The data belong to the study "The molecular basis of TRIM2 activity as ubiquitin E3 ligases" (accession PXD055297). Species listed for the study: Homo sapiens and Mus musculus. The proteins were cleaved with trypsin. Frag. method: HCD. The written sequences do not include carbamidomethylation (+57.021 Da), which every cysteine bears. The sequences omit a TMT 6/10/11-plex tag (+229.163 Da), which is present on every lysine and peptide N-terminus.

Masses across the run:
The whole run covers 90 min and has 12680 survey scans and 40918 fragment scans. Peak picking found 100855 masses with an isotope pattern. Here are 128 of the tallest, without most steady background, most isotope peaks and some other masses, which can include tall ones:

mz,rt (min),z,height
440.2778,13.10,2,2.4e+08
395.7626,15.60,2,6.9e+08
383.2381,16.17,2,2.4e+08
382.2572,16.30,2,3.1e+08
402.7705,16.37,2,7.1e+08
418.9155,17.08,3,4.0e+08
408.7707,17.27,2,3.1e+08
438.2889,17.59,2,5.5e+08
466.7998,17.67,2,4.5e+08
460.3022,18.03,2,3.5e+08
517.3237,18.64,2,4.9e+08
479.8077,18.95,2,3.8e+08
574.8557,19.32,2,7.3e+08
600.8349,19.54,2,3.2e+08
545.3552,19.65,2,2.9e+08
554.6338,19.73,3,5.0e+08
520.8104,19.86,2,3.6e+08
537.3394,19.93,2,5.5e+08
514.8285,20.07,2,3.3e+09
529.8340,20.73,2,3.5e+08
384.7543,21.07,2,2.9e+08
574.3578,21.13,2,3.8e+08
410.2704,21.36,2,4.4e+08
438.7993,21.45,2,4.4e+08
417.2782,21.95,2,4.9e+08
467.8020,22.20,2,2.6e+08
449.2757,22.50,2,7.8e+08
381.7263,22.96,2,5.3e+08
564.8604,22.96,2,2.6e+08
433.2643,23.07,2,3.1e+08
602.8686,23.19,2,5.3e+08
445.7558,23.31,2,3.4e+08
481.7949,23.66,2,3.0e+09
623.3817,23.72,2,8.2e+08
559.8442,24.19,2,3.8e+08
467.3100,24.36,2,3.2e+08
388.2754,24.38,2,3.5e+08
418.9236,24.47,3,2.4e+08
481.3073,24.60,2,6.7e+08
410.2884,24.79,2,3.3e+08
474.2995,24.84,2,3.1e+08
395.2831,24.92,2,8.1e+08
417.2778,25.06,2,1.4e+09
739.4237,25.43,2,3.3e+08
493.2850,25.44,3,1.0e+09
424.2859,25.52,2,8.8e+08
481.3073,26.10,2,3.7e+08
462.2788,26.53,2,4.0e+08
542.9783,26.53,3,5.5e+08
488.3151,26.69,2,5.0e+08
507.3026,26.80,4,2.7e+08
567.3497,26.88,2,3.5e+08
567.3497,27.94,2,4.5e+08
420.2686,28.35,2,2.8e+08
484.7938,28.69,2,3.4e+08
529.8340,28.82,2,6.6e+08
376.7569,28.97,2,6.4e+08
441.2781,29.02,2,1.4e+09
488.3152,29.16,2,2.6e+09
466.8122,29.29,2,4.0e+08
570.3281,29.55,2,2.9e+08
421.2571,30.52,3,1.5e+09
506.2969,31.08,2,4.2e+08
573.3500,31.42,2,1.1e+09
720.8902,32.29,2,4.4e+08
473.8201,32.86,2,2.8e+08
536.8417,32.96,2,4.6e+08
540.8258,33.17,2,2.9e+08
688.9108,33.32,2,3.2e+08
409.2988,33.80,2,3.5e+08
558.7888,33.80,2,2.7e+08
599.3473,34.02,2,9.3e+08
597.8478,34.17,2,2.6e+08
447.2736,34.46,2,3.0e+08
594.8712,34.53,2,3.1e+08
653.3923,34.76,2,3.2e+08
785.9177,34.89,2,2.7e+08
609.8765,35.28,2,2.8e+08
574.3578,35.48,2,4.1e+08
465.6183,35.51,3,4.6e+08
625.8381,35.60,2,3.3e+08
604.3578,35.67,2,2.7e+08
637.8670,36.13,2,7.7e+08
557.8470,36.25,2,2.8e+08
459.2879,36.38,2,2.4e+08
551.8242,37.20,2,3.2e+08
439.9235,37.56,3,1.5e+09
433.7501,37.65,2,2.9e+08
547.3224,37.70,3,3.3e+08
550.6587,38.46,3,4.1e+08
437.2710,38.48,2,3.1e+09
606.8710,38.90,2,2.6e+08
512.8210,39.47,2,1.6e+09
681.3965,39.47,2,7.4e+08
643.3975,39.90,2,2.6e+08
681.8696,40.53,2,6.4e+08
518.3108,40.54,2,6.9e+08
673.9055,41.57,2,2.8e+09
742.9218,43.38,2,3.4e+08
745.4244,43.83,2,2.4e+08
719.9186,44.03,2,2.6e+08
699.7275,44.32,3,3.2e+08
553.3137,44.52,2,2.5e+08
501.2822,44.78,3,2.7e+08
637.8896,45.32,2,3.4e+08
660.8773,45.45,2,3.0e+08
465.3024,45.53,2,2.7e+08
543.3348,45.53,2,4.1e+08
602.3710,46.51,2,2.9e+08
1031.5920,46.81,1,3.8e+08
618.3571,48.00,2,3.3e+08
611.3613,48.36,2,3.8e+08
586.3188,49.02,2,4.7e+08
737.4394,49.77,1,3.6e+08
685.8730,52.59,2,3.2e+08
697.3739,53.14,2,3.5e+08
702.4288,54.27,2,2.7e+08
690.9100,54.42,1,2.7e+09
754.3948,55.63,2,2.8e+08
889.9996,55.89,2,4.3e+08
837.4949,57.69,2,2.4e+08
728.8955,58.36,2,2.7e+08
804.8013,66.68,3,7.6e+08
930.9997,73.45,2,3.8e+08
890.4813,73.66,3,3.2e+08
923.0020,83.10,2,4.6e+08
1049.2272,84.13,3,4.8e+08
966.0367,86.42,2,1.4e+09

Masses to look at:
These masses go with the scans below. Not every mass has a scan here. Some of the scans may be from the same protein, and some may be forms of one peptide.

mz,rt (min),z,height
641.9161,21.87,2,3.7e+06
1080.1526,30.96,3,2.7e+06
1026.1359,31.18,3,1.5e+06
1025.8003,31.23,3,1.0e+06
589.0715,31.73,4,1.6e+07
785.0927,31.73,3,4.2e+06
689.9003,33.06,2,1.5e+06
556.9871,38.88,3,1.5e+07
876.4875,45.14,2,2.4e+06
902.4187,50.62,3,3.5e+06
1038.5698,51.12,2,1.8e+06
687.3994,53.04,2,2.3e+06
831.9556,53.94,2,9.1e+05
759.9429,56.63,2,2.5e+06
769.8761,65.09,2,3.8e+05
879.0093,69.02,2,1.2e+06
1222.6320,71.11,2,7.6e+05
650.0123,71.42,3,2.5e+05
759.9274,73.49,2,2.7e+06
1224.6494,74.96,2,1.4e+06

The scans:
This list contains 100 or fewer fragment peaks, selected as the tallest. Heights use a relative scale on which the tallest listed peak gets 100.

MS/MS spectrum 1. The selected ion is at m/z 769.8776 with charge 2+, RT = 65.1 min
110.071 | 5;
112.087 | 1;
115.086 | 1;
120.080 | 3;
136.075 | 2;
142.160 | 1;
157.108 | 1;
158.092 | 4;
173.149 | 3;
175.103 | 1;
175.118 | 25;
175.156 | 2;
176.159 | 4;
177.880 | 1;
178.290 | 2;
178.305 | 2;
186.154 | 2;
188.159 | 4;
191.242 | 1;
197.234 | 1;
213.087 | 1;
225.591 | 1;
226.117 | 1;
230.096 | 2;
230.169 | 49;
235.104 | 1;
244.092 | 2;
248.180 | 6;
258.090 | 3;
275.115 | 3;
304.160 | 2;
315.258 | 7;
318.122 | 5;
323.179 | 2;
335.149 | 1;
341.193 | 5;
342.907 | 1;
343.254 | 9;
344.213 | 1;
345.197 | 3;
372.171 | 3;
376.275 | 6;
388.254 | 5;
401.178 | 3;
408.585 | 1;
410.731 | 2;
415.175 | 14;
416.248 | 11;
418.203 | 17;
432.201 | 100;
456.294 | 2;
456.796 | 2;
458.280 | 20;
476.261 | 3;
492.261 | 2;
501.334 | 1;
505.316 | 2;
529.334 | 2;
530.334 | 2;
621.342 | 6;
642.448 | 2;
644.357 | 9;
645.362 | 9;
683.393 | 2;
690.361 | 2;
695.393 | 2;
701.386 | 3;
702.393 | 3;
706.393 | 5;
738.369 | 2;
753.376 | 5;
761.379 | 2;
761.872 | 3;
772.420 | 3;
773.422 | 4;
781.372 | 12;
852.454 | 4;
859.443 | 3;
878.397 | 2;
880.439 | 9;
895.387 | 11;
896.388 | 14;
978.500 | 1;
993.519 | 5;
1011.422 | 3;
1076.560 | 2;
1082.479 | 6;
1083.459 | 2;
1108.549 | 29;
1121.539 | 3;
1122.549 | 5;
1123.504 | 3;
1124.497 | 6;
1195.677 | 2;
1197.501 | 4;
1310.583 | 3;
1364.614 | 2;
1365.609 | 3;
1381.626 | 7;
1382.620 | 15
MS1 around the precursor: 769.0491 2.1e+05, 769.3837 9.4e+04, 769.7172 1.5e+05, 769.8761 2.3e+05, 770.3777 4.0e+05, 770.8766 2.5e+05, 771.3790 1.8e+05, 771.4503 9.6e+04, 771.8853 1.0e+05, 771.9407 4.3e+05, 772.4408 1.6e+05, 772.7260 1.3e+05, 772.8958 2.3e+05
Sequence: WLDGASFDNER [very strong]
Fragment matches:
- Imm-R-NH3, 112.087
- Imm-F, 120.080
- y1-H2O+, 157.108
- y1-NH3+, 158.092
- y1+, 175.118
- tag ion, 230.169
- y2+, 304.160
- a1+, 388.254
- y3-NH3+, 401.178
- b1+, 416.248
- y3+, 418.203
- a2+, 501.334
- b2+, 529.334
- b3+, 644.357
- b4+, 701.386
- b5+, 772.420
- b6+, 859.443
- y8+, 895.387
- b8+, 1121.539
- y10+, 1123.504
- b10+, 1364.614
- b10+ isotope, 1365.609

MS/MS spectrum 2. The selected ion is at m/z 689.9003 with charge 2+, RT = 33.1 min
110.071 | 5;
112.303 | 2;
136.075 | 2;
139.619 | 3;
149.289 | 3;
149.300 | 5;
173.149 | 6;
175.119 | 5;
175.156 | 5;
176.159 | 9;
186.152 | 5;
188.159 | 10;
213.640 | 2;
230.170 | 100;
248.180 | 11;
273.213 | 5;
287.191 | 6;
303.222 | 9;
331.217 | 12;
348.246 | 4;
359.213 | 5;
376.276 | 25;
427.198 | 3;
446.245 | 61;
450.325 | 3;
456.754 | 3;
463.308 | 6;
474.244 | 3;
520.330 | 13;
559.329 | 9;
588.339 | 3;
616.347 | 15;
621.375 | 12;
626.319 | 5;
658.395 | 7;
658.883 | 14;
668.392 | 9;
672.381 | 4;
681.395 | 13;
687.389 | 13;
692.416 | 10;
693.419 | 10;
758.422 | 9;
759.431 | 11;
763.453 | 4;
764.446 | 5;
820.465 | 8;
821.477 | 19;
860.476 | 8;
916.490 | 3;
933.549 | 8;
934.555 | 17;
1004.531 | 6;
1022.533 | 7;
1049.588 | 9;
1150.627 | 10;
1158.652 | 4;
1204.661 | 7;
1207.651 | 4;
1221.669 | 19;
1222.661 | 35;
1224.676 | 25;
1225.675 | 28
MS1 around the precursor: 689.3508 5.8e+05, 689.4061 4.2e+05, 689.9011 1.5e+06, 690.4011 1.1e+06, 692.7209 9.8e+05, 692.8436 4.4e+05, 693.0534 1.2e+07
Sequence: TDLGAATGSK [very strong]
Fragment matches:
- tag ion, 230.170
- a1+, 303.222
- b1+, 331.217
- y1+, 376.276
- b2+, 446.245
- y2+, 463.308
- y3+, 520.330
- b3+, 559.329
- b4+, 616.347
- y4+, 621.375
- precursor-NH3++, 681.395
- b5+, 687.389
- y5+, 692.416
- b6+, 758.422
- y6+, 763.453
- y7+, 820.465
- b8+, 916.490
- y8+, 933.549

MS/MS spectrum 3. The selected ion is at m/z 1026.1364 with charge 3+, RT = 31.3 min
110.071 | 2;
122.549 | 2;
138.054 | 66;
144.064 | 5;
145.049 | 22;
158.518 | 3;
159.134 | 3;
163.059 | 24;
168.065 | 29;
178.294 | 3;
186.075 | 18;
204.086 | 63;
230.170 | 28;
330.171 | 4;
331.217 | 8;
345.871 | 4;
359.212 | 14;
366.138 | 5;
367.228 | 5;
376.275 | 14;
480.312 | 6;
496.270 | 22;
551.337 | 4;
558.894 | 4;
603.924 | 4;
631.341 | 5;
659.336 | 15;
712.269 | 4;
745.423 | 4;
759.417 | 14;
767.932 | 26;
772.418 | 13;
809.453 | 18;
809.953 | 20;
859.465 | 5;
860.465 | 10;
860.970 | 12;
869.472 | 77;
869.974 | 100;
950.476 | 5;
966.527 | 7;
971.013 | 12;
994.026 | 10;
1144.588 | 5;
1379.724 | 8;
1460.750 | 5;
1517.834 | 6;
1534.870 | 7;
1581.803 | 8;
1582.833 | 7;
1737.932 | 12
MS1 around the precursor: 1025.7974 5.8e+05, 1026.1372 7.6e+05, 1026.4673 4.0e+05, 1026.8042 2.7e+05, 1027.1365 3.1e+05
Sequence: EHYLSSVN(+1540.53)K picked at isotope +1 [strong]
Fragment matches:
- Imm-H, 110.071
- oxonium HexNAc fragment, 138.054
- oxonium HexNAc fragment, 144.064
- oxonium HexNAc-2H2O, 168.065
- oxonium HexNAc-H2O, 186.075
- oxonium HexNAc, 204.086
- tag ion, 230.170
- b3++, 330.171
- a1+, 331.217
- b1+, 359.212
- oxonium HexHexNAc, 366.138
- y1+, 376.275
- b2+, 496.270
- a3+, 631.341
- b3+, 659.336
- Y0++, 767.932
- b4+, 772.418
- Y1++, 869.472
- Y1++ isotope, 869.974
- Y2++, 971.013
- Y0+, 1534.870
- Y1+, 1737.932

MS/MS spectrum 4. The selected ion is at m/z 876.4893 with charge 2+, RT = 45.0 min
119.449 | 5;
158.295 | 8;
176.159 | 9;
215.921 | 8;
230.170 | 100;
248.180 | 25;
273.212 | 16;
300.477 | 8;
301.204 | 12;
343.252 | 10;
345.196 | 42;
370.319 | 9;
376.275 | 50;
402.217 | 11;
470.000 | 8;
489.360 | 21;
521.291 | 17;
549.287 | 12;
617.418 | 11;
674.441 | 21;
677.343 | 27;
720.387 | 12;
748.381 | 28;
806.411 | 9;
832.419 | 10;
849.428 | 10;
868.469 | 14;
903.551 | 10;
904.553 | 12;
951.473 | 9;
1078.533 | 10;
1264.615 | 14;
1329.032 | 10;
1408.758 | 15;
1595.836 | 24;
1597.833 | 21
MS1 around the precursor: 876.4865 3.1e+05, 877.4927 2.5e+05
Sequence: DGFQATTQGQLK [very strong]
Fragment matches:
- tag ion, 230.170
- b1+, 345.196
- y1+, 376.275
- b2+, 402.217
- y2+, 489.360
- a3+, 521.291
- b3+, 549.287
- y3+, 617.418
- y4+, 674.441
- b4+, 677.343
- a5+, 720.387
- b5+, 748.381
- b6+, 849.428
- y6+, 903.551
- y6+ isotope, 904.553
- b8+, 1078.533

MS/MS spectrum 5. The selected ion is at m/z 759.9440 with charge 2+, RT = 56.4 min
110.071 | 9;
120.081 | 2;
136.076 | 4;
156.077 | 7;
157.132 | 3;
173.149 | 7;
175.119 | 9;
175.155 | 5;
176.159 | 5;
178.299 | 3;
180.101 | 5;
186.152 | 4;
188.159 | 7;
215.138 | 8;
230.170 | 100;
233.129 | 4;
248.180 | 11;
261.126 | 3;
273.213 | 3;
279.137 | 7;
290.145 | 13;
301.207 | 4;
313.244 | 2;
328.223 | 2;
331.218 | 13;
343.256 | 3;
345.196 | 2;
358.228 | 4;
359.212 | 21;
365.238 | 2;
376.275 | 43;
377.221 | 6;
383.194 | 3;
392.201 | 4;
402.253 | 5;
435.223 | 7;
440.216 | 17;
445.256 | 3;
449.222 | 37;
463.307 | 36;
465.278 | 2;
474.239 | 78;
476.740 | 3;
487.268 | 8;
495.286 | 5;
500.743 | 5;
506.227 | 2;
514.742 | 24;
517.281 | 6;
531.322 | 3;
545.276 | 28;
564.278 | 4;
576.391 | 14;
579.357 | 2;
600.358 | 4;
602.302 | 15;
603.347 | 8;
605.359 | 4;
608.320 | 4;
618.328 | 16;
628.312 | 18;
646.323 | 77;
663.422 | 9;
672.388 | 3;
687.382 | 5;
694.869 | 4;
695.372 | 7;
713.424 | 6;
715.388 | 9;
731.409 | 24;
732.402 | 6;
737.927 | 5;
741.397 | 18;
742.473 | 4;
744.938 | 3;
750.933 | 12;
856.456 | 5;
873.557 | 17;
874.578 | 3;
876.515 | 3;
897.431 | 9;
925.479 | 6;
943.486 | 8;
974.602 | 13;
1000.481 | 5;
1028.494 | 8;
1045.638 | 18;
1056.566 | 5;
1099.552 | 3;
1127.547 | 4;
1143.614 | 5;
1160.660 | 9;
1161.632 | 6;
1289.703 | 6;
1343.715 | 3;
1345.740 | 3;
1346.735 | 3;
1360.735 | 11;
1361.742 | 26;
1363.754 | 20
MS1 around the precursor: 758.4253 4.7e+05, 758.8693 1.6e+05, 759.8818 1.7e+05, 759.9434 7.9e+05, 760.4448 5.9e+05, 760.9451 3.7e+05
Sequence: EDATLPSLSK [very strong]
Fragment matches:
- internal-TL, 215.138
- tag ion, 230.170
- a1+, 331.218
- b1+, 359.212
- y1+, 376.275
- y2+, 463.307
- b2+, 474.239
- a3+, 517.281
- b3+, 545.276
- y3+, 576.391
- a4+, 618.328
- b4-H2O+, 628.312
- b4+, 646.323
- y4+, 663.422
- b5-H2O+, 741.397
- precursor-H2O++, 750.933
- b6+, 856.456
- y6+, 873.557
- b7-H2O+, 925.479
- b7+, 943.486
- y7+, 974.602
- y8+, 1045.638
- b8+, 1056.566
- b9+, 1143.614
- y9+, 1160.660

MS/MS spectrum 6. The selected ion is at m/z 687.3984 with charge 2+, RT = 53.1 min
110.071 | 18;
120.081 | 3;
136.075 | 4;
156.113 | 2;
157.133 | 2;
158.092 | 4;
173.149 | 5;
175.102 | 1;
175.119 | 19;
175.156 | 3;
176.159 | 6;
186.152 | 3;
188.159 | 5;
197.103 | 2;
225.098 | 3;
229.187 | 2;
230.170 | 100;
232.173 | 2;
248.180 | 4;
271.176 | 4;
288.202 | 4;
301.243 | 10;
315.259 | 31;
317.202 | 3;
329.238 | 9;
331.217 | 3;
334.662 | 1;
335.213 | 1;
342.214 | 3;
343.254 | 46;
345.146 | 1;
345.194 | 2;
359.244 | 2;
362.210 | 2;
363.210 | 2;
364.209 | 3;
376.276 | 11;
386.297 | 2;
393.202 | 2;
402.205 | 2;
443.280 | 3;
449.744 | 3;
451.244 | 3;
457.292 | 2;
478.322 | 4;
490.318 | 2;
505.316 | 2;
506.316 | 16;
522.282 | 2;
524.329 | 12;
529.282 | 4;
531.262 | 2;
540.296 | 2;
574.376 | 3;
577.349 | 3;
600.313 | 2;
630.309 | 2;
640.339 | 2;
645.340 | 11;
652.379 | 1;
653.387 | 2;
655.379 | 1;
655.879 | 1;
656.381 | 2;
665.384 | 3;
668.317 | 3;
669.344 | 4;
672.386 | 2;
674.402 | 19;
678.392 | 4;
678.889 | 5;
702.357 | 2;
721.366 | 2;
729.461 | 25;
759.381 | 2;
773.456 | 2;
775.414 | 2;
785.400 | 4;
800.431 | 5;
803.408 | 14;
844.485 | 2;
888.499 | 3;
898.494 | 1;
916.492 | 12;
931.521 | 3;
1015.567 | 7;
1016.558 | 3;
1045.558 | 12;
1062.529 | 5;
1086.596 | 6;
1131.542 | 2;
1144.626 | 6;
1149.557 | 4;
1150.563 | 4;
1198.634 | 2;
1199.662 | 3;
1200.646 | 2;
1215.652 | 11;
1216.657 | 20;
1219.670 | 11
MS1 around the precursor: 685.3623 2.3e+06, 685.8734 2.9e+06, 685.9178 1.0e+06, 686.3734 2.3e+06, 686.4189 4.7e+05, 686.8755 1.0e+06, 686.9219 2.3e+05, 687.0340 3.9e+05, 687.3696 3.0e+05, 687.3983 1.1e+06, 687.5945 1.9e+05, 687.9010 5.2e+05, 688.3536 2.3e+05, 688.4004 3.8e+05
Sequence: VNSDGTLVALR [very strong]
Fragment matches:
- y1-NH3+, 158.092
- y1+, 175.119
- tag ion, 230.170
- y2-NH3+, 271.176
- y2+, 288.202
- a1+, 301.243
- b1+, 329.238
- y3-NH3+, 342.214
- y3+, 359.244
- b2+, 443.280
- b4+, 645.340
- precursor-H2O++, 678.392
- precursor-NH3++, 678.889
- b5+, 702.357
- y7+, 729.461
- a6+, 775.414
- b6-H2O+, 785.400
- b6+, 803.408
- y8+, 844.485
- a7+, 888.499
- b7+, 916.492
- y9+, 931.521
- b8+, 1015.567
- y10+, 1045.558
- b9+, 1086.596

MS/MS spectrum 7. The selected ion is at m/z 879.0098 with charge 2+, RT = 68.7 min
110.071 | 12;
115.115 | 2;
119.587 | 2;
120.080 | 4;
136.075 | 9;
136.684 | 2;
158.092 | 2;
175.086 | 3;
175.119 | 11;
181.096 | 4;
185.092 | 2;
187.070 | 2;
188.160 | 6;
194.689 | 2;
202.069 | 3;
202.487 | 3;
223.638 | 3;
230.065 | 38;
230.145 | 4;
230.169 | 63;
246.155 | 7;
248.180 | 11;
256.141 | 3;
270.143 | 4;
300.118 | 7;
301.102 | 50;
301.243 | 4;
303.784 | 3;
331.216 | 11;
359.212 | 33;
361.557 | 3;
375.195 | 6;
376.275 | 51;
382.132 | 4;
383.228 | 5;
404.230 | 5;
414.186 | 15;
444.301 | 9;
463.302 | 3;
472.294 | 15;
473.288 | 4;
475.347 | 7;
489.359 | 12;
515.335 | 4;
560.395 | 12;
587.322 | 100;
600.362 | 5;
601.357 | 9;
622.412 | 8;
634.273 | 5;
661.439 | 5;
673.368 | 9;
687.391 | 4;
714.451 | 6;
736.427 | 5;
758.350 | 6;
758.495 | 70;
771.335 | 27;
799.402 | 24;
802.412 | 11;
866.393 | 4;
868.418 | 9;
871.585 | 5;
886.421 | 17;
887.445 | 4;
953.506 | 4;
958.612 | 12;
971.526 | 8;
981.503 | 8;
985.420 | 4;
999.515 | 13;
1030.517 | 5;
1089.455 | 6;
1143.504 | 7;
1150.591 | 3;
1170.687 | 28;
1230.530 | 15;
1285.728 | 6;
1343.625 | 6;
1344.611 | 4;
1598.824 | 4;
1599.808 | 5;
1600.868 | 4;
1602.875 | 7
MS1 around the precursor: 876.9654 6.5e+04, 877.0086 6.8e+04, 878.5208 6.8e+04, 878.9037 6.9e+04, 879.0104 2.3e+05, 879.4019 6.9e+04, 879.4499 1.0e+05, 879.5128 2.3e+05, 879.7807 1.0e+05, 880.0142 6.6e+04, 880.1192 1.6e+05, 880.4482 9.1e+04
Sequence: EIDPDSIPTAIK [very strong]
Fragment matches:
- tag ion, 230.169
- internal-PTA, 270.143
- internal-PDS, 300.118
- a1+, 331.216
- b1+, 359.212
- y1+, 376.275
- internal-IPTA, 383.228
- a2+, 444.301
- b2+, 472.294
- y2+, 489.359
- y3+, 560.395
- b3+, 587.322
- y4+, 661.439
- y5+, 758.495
- b5+, 799.402
- b6-H2O+, 868.418
- y6+, 871.585
- y7+, 958.612
- a7+, 971.526
- b7-H2O+, 981.503
- b7+, 999.515
- y9+, 1170.687
- y10+, 1285.728

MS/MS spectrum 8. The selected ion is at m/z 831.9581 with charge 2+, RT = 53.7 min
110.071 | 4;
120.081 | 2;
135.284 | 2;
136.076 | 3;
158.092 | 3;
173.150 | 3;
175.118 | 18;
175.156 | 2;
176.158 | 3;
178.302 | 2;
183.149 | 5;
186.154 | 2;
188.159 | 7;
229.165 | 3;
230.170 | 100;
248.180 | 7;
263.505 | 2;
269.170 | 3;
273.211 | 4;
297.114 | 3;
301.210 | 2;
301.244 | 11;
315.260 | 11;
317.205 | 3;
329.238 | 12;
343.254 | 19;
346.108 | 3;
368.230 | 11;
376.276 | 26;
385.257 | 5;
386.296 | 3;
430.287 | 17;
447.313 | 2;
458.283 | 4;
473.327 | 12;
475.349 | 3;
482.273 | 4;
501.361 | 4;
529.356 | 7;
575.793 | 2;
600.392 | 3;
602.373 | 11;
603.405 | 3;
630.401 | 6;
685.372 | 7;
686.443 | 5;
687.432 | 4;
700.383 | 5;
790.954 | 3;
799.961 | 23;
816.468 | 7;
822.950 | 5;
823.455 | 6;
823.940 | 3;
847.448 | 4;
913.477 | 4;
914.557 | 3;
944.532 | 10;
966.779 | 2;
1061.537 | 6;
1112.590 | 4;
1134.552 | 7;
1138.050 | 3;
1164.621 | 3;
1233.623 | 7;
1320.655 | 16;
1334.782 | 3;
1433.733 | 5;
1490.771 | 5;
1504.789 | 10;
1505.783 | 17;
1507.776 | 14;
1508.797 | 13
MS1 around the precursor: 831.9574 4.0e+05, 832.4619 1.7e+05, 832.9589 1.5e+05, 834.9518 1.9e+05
Sequence: LSVTGEQYGNPIR [very strong]
Fragment matches:
- Imm-Y, 136.076
- y1-NH3+, 158.092
- y1+, 175.118
- tag ion, 230.170
- a1+, 315.260
- b1+, 343.254
- y3-NH3+, 368.230
- y3+, 385.257
- b2+, 430.287
- y4-NH3+, 482.273
- a3+, 501.361
- b3+, 529.356
- b4+, 630.401
- b5+, 687.432
- b6+, 816.468
- precursor-H2O++, 822.950
- precursor-H2O++ isotope, 823.455
- y7+, 847.448
- b7+, 944.532
- y10+, 1134.552
- b9+, 1164.621
- y11+, 1233.623
- y12+, 1320.655

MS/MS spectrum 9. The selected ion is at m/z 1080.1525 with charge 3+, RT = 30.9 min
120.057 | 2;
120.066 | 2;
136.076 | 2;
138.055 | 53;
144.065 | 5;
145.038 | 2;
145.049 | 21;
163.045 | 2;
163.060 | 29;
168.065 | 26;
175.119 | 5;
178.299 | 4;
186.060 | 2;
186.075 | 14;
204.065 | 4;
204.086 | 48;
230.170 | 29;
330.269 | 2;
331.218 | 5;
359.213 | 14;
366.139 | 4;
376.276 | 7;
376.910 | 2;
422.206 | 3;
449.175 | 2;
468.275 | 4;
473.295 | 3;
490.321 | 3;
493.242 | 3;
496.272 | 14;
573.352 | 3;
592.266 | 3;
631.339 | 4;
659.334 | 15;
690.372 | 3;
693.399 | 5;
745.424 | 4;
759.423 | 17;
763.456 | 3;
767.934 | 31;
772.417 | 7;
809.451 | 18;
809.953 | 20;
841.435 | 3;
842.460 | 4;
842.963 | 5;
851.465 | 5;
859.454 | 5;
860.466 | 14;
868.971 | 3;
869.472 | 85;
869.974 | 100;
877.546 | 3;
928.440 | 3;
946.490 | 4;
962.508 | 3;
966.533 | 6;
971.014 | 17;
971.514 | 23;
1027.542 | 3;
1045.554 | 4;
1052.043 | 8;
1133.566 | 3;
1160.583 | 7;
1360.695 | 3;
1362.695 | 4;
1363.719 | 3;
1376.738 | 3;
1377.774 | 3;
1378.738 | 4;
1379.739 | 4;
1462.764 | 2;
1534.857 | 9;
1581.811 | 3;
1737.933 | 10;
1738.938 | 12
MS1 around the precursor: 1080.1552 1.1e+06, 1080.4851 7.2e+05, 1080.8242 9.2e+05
Sequence: EHYLSSVN(+1702.58)K picked at isotope +1 [strong]
Fragment matches:
- Imm-Y, 136.076
- oxonium HexNAc fragment, 138.055
- oxonium HexNAc fragment, 144.065
- oxonium HexNAc-2H2O, 168.065
- oxonium HexNAc-H2O, 186.075
- oxonium HexNAc, 204.086
- tag ion, 230.170
- a1+, 331.218
- b1+, 359.213
- oxonium HexHexNAc, 366.139
- y1+, 376.276
- a2+, 468.275
- y2-NH3+, 473.295
- y2+, 490.321
- b2+, 496.272
- a3+, 631.339
- b3+, 659.334
- y5+, 763.456
- Y0++, 767.934
- b4+, 772.417
- b5-H2O+, 841.435
- b5+, 859.454
- Y1++, 869.472
- Y1++ isotope, 869.974
- b6+, 946.490
- Y2++, 971.014
- Y2++ isotope, 971.514
- b7-H2O+, 1027.542
- b7+, 1045.554
- Y3++, 1052.043
- Y0+, 1534.857
- Y1+, 1737.933
- Y1+ isotope, 1738.938

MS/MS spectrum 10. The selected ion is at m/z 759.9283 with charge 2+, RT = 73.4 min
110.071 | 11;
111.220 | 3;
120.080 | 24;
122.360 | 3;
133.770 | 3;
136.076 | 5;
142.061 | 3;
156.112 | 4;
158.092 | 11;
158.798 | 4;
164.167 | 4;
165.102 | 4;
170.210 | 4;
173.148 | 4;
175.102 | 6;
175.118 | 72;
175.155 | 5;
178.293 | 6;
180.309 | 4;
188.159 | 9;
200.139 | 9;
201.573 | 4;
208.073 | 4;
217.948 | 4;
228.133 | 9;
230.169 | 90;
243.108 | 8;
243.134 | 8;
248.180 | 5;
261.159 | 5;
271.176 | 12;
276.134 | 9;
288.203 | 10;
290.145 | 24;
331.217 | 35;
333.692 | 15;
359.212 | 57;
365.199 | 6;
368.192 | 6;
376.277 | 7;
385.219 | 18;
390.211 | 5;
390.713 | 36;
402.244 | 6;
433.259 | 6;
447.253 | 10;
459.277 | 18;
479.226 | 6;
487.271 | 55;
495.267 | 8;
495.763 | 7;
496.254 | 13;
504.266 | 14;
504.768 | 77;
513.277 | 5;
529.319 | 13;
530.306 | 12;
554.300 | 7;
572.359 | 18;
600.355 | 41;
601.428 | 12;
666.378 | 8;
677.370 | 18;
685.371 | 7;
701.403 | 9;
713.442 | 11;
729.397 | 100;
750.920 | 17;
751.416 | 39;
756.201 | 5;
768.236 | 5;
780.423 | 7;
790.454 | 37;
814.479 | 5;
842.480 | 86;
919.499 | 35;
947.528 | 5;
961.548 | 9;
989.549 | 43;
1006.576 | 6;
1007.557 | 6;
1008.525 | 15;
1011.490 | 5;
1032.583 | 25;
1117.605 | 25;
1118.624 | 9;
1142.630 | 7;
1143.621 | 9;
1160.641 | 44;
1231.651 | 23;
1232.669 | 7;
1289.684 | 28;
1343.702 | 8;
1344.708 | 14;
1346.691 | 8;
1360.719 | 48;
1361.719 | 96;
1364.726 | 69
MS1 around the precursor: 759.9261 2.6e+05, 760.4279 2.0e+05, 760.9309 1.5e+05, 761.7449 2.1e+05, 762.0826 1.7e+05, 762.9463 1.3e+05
Sequence: unassigned

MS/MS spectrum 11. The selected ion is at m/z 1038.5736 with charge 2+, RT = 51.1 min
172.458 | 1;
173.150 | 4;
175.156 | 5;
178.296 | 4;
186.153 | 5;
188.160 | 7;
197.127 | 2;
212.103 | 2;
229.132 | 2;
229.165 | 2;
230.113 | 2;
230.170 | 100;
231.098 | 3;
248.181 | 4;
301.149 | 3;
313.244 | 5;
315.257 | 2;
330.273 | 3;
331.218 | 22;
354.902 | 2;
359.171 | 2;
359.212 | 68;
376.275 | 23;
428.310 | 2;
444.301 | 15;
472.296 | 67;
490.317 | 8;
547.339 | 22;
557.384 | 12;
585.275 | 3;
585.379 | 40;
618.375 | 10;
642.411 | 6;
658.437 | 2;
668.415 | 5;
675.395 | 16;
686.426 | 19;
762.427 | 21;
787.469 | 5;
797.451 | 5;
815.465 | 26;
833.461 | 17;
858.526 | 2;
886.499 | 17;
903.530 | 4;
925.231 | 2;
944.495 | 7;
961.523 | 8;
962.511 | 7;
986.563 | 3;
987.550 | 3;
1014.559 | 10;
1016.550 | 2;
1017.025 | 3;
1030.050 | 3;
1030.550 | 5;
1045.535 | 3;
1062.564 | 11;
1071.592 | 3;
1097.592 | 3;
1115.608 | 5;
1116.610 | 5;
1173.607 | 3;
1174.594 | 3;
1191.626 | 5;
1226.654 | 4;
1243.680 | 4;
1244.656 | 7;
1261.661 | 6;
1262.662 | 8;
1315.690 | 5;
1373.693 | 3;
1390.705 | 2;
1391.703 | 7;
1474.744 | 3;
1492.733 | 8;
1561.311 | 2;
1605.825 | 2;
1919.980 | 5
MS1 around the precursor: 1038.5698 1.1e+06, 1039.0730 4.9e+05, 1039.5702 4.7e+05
Sequence: ELITEAQTQASGAGNK [very strong]
Fragment matches:
- internal-QT-H2O, 212.103
- internal-QT, 230.113
- tag ion, 230.170
- internal-TE, 231.098
- internal-AQT, 301.149
- a1+, 331.218
- b1+, 359.212
- y1+, 376.275
- a2+, 444.301
- b2+, 472.296
- y2+, 490.317
- y3+, 547.339
- a3+, 557.384
- b3+, 585.379
- y4+, 618.375
- b4-H2O+, 668.415
- y5+, 675.395
- b4+, 686.426
- y6+, 762.427
- a5+, 787.469
- b5-H2O+, 797.451
- b5+, 815.465
- y7+, 833.461
- b6+, 886.499
- y8-NH3+, 944.495
- y8+, 961.523
- a7+, 986.563
- b7+, 1014.559
- precursor-NH3++, 1030.050
- precursor-NH3++ isotope, 1030.550
- y9-NH3+, 1045.535
- y9+, 1062.564
- b8-H2O+, 1097.592
- b8+, 1115.608
- b8+ isotope, 1116.610
- y10-NH3+, 1173.607
- b9-NH3+, 1226.654
- b9+, 1243.680
- y11-NH3+, 1244.656
- y11+, 1261.661
- y11+ isotope, 1262.662
- y12-NH3+, 1373.693
- y12+, 1390.705
- y13-NH3+, 1474.744

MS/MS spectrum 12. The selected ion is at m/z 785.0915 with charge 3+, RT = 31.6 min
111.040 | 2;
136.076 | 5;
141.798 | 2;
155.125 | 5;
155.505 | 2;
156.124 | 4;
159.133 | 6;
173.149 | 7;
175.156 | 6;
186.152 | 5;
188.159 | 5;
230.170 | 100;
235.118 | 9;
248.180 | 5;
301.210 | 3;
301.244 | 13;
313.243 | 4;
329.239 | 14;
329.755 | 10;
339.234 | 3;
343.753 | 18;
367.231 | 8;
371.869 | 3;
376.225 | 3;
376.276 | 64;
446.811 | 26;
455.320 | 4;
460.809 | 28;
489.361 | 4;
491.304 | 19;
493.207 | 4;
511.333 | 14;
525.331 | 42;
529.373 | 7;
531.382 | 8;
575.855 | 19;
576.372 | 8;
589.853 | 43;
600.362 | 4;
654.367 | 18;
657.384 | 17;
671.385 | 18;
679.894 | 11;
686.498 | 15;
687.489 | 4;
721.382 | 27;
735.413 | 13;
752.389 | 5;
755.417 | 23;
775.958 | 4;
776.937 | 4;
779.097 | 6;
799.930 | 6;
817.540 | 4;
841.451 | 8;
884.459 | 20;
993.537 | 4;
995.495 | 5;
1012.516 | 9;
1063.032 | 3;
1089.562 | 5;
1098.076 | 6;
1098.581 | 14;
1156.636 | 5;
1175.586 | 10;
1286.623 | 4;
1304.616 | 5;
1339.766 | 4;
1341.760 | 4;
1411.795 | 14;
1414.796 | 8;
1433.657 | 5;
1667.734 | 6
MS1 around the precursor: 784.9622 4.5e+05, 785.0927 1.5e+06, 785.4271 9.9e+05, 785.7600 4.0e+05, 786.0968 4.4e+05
Sequence: VKPHEEYQETYDK [very strong]
Fragment matches:
- Imm-Y, 136.076
- tag ion, 230.170
- internal-PH, 235.118
- a1+, 301.244
- b1+, 329.239
- b2++, 343.753
- y1+, 376.276
- internal-KP, 455.320
- b4++, 460.809
- y2+, 491.304
- internal-PHEE, 493.207
- b5++, 525.331
- b6++, 589.853
- y3+, 654.367
- b7++, 671.385
- b2+, 686.498
- b8++, 735.413
- y4+, 755.417
- precursor-H2O+++, 779.097
- b9++, 799.930
- b10-H2O++, 841.451
- y5+, 884.459
- y6-NH3+, 995.495
- y6+, 1012.516
- y7+, 1175.586
- y8-H2O+, 1286.623
- y8+, 1304.616
- b7+, 1341.760
- y9+, 1433.657

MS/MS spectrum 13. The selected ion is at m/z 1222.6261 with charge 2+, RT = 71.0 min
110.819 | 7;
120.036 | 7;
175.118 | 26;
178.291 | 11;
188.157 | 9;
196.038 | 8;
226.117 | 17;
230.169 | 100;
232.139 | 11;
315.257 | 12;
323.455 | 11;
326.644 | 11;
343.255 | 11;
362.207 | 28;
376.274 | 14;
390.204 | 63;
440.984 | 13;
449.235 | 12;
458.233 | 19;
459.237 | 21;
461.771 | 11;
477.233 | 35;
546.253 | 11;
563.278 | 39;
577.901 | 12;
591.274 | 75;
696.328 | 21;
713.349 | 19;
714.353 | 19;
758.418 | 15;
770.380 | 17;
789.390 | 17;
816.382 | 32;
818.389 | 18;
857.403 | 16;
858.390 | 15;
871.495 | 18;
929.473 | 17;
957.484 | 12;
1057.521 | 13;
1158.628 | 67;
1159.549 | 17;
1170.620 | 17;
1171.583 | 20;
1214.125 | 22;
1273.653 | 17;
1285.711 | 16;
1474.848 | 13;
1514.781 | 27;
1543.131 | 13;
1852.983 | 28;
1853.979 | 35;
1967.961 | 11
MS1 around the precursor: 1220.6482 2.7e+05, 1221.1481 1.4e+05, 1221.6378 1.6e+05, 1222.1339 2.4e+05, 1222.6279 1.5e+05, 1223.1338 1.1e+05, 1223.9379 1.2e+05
Sequence: CSNPQITEILTVSGPPEGGTR picked at isotope +2 [very strong]
Fragment matches:
- y1+, 175.118
- tag ion, 230.169
- a1+, 362.207
- b1+, 390.204
- a2+, 449.235
- b2+, 477.233
- a3+, 563.278
- b3+, 591.274
- y7-NH3+, 696.328
- y7+, 713.349
- y7+ isotope, 714.353
- y8+, 770.380
- b5+, 816.382
- y9+, 857.403
- b6+, 929.473
- y11+, 1057.521
- b8+, 1159.549
- y12+, 1170.620

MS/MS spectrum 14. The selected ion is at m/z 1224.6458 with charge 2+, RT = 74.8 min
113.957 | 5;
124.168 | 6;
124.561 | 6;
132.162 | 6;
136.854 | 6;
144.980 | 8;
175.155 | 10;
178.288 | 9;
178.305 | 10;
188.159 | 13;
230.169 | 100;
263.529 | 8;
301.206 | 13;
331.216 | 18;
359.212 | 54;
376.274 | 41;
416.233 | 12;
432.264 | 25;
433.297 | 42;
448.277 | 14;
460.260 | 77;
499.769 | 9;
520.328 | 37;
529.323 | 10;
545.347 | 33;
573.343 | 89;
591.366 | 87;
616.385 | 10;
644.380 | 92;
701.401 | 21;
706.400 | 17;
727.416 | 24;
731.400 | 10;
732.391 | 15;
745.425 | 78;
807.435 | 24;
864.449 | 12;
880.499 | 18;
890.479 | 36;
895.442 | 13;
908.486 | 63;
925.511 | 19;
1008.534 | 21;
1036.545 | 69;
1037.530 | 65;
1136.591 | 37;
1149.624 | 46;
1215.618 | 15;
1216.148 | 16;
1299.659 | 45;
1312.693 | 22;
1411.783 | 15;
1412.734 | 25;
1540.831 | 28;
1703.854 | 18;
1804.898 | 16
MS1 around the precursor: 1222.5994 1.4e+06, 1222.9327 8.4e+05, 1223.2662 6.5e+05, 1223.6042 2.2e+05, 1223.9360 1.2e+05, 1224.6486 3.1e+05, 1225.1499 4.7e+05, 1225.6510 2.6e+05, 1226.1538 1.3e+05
Sequence: ETIATYQLYVETTDASGK [very strong]
Fragment matches:
- tag ion, 230.169
- a1+, 331.216
- b1+, 359.212
- y1+, 376.274
- a2+, 432.264
- y2+, 433.297
- b2+, 460.260
- y3+, 520.328
- a3+, 545.347
- b3+, 573.343
- y4+, 591.366
- a4+, 616.385
- b4+, 644.380
- y5+, 706.400
- b5-H2O+, 727.416
- b5+, 745.425
- y6+, 807.435
- a6+, 880.499
- b6-H2O+, 890.479
- b6+, 908.486
- b7+, 1036.545
- y8+, 1037.530
- y9+, 1136.591
- b8+, 1149.624
- precursor-NH3++, 1216.148
- y10+, 1299.659
- b9+, 1312.693
- b10+, 1411.783
- y11+, 1412.734
- b11+, 1540.831
- y13+, 1703.854
- y14+, 1804.898

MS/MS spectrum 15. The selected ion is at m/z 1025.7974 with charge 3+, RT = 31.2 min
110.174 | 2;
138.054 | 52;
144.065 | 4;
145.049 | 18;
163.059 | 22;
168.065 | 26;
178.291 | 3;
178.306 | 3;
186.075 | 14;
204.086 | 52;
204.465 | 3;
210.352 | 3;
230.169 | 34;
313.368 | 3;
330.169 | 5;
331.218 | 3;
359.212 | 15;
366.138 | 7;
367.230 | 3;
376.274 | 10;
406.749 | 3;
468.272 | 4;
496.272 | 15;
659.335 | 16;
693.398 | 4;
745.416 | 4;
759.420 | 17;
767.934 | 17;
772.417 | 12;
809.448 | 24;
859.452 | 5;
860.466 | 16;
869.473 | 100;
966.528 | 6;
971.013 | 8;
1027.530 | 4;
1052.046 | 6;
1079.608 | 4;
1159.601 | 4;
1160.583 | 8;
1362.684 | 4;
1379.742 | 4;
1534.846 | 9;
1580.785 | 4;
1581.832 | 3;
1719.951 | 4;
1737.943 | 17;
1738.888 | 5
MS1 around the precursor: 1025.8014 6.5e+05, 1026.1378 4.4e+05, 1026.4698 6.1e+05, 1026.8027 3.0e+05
Sequence: EHYLSSVN(+1540.53)K [strong]
Fragment matches:
- oxonium HexNAc fragment, 138.054
- oxonium HexNAc fragment, 144.065
- oxonium HexNAc-2H2O, 168.065
- oxonium HexNAc-H2O, 186.075
- oxonium HexNAc, 204.086
- tag ion, 230.169
- b3++, 330.169
- a1+, 331.218
- b1+, 359.212
- oxonium HexHexNAc, 366.138
- y1+, 376.274
- a2+, 468.272
- b2+, 496.272
- b3+, 659.335
- Y0++, 767.934
- b4+, 772.417
- b5+, 859.452
- Y1++, 869.473
- Y2++, 971.013
- b7-H2O+, 1027.530
- Y3++, 1052.046
- b8+, 1159.601
- Y0+, 1534.846
- Y1+, 1737.943

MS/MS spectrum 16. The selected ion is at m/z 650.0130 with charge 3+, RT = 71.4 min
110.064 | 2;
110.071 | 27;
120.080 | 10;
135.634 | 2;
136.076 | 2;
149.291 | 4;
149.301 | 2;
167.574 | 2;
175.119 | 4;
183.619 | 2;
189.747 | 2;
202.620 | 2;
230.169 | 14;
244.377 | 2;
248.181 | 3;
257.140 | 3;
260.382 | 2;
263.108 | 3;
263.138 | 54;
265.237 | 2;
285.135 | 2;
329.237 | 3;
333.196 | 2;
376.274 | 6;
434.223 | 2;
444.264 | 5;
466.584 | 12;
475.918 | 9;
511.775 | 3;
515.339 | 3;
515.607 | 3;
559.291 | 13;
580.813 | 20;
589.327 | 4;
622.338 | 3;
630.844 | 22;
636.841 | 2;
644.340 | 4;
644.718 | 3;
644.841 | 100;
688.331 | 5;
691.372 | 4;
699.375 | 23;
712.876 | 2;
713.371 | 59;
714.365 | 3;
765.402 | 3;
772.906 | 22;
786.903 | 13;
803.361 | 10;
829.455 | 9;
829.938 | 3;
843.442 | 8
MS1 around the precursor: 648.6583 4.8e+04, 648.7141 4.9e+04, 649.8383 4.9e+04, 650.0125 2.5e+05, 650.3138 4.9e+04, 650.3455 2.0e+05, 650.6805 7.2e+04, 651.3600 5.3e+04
Sequence: VDDEDKQHFIPF [very strong]
Fragment matches:
- Imm-H, 110.071
- Imm-F, 120.080
- tag ion, 230.169
- internal-HF-CO, 257.140
- y2+, 263.138
- internal-HF, 285.135
- b1+, 329.237
- b2+, 444.264
- b3+, 559.291
- b6++, 580.813
- y8-NH3++, 622.338
- y8++, 630.844
- precursor-NH3+++, 644.340
- b7++, 644.841
- b4+, 688.331
- b8++, 713.371
- b9++, 786.903
- b5+, 803.361
- b10++, 843.442

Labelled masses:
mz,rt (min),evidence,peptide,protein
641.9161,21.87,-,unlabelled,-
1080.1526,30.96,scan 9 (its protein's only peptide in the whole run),EHYLSSVN(+1702.58)K picked at isotope +1,Plxna2 (rests on one peptide)
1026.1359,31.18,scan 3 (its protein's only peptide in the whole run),EHYLSSVN(+1540.53)K picked at isotope +1,Plxna2 (rests on one peptide)
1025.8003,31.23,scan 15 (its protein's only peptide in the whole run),EHYLSSVN(+1540.53)K,Plxna2 (rests on one peptide)
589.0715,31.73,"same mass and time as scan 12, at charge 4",VKPHEEYQETYDK,Nhp2
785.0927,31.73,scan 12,VKPHEEYQETYDK,Nhp2
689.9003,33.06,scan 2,TDLGAATGSK,Nhp2
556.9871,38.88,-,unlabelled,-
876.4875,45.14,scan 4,DGFQATTQGQLK,Dock1
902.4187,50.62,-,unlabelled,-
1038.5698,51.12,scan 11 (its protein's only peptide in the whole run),ELITEAQTQASGAGNK,Nom1 (rests on one peptide)
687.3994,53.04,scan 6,VNSDGTLVALR,Cdh13
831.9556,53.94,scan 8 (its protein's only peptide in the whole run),LSVTGEQYGNPIR,Sdf2l1 (rests on one peptide)
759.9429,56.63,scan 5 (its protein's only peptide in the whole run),EDATLPSLSK,Arhgap35 (rests on one peptide)
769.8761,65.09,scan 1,WLDGASFDNER,Ubr5
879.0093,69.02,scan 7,EIDPDSIPTAIK,Rsrc1
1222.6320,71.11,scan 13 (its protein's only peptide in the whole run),CSNPQITEILTVSGPPEGGTR picked at isotope +2,Plxna2 (rests on one peptide)
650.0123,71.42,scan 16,VDDEDKQHFIPF,Dock1
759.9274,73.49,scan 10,unlabelled,-
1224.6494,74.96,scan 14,ETIATYQLYVETTDASGK,Cdh13

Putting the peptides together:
- Scans 2 and 12: 2 peptides of H/ACA ribonucleoprotein complex subunit 2 (Nhp2, Q9CRB2). These scans cover residues 112-121 and 129-141 of its 153 residues.
- Scans 3, 9, 13 and 15: 2 peptides of Plexin-A2 (Plxna2, P70207). These scans cover residues 156-164 and 855-875 of its 1894 residues.
- Scans 4 and 16: 2 peptides of Dedicator of cytokinesis protein 1 (Dock1, Q8BUR4). These scans cover residues 340-351 and 1262-1273 of its 1865 residues.
- Scans 6 and 14: 2 peptides of Cadherin-13 (Cdh13, Q9WTR5). These scans cover residues 75-85 and 206-223 of its 714 residues.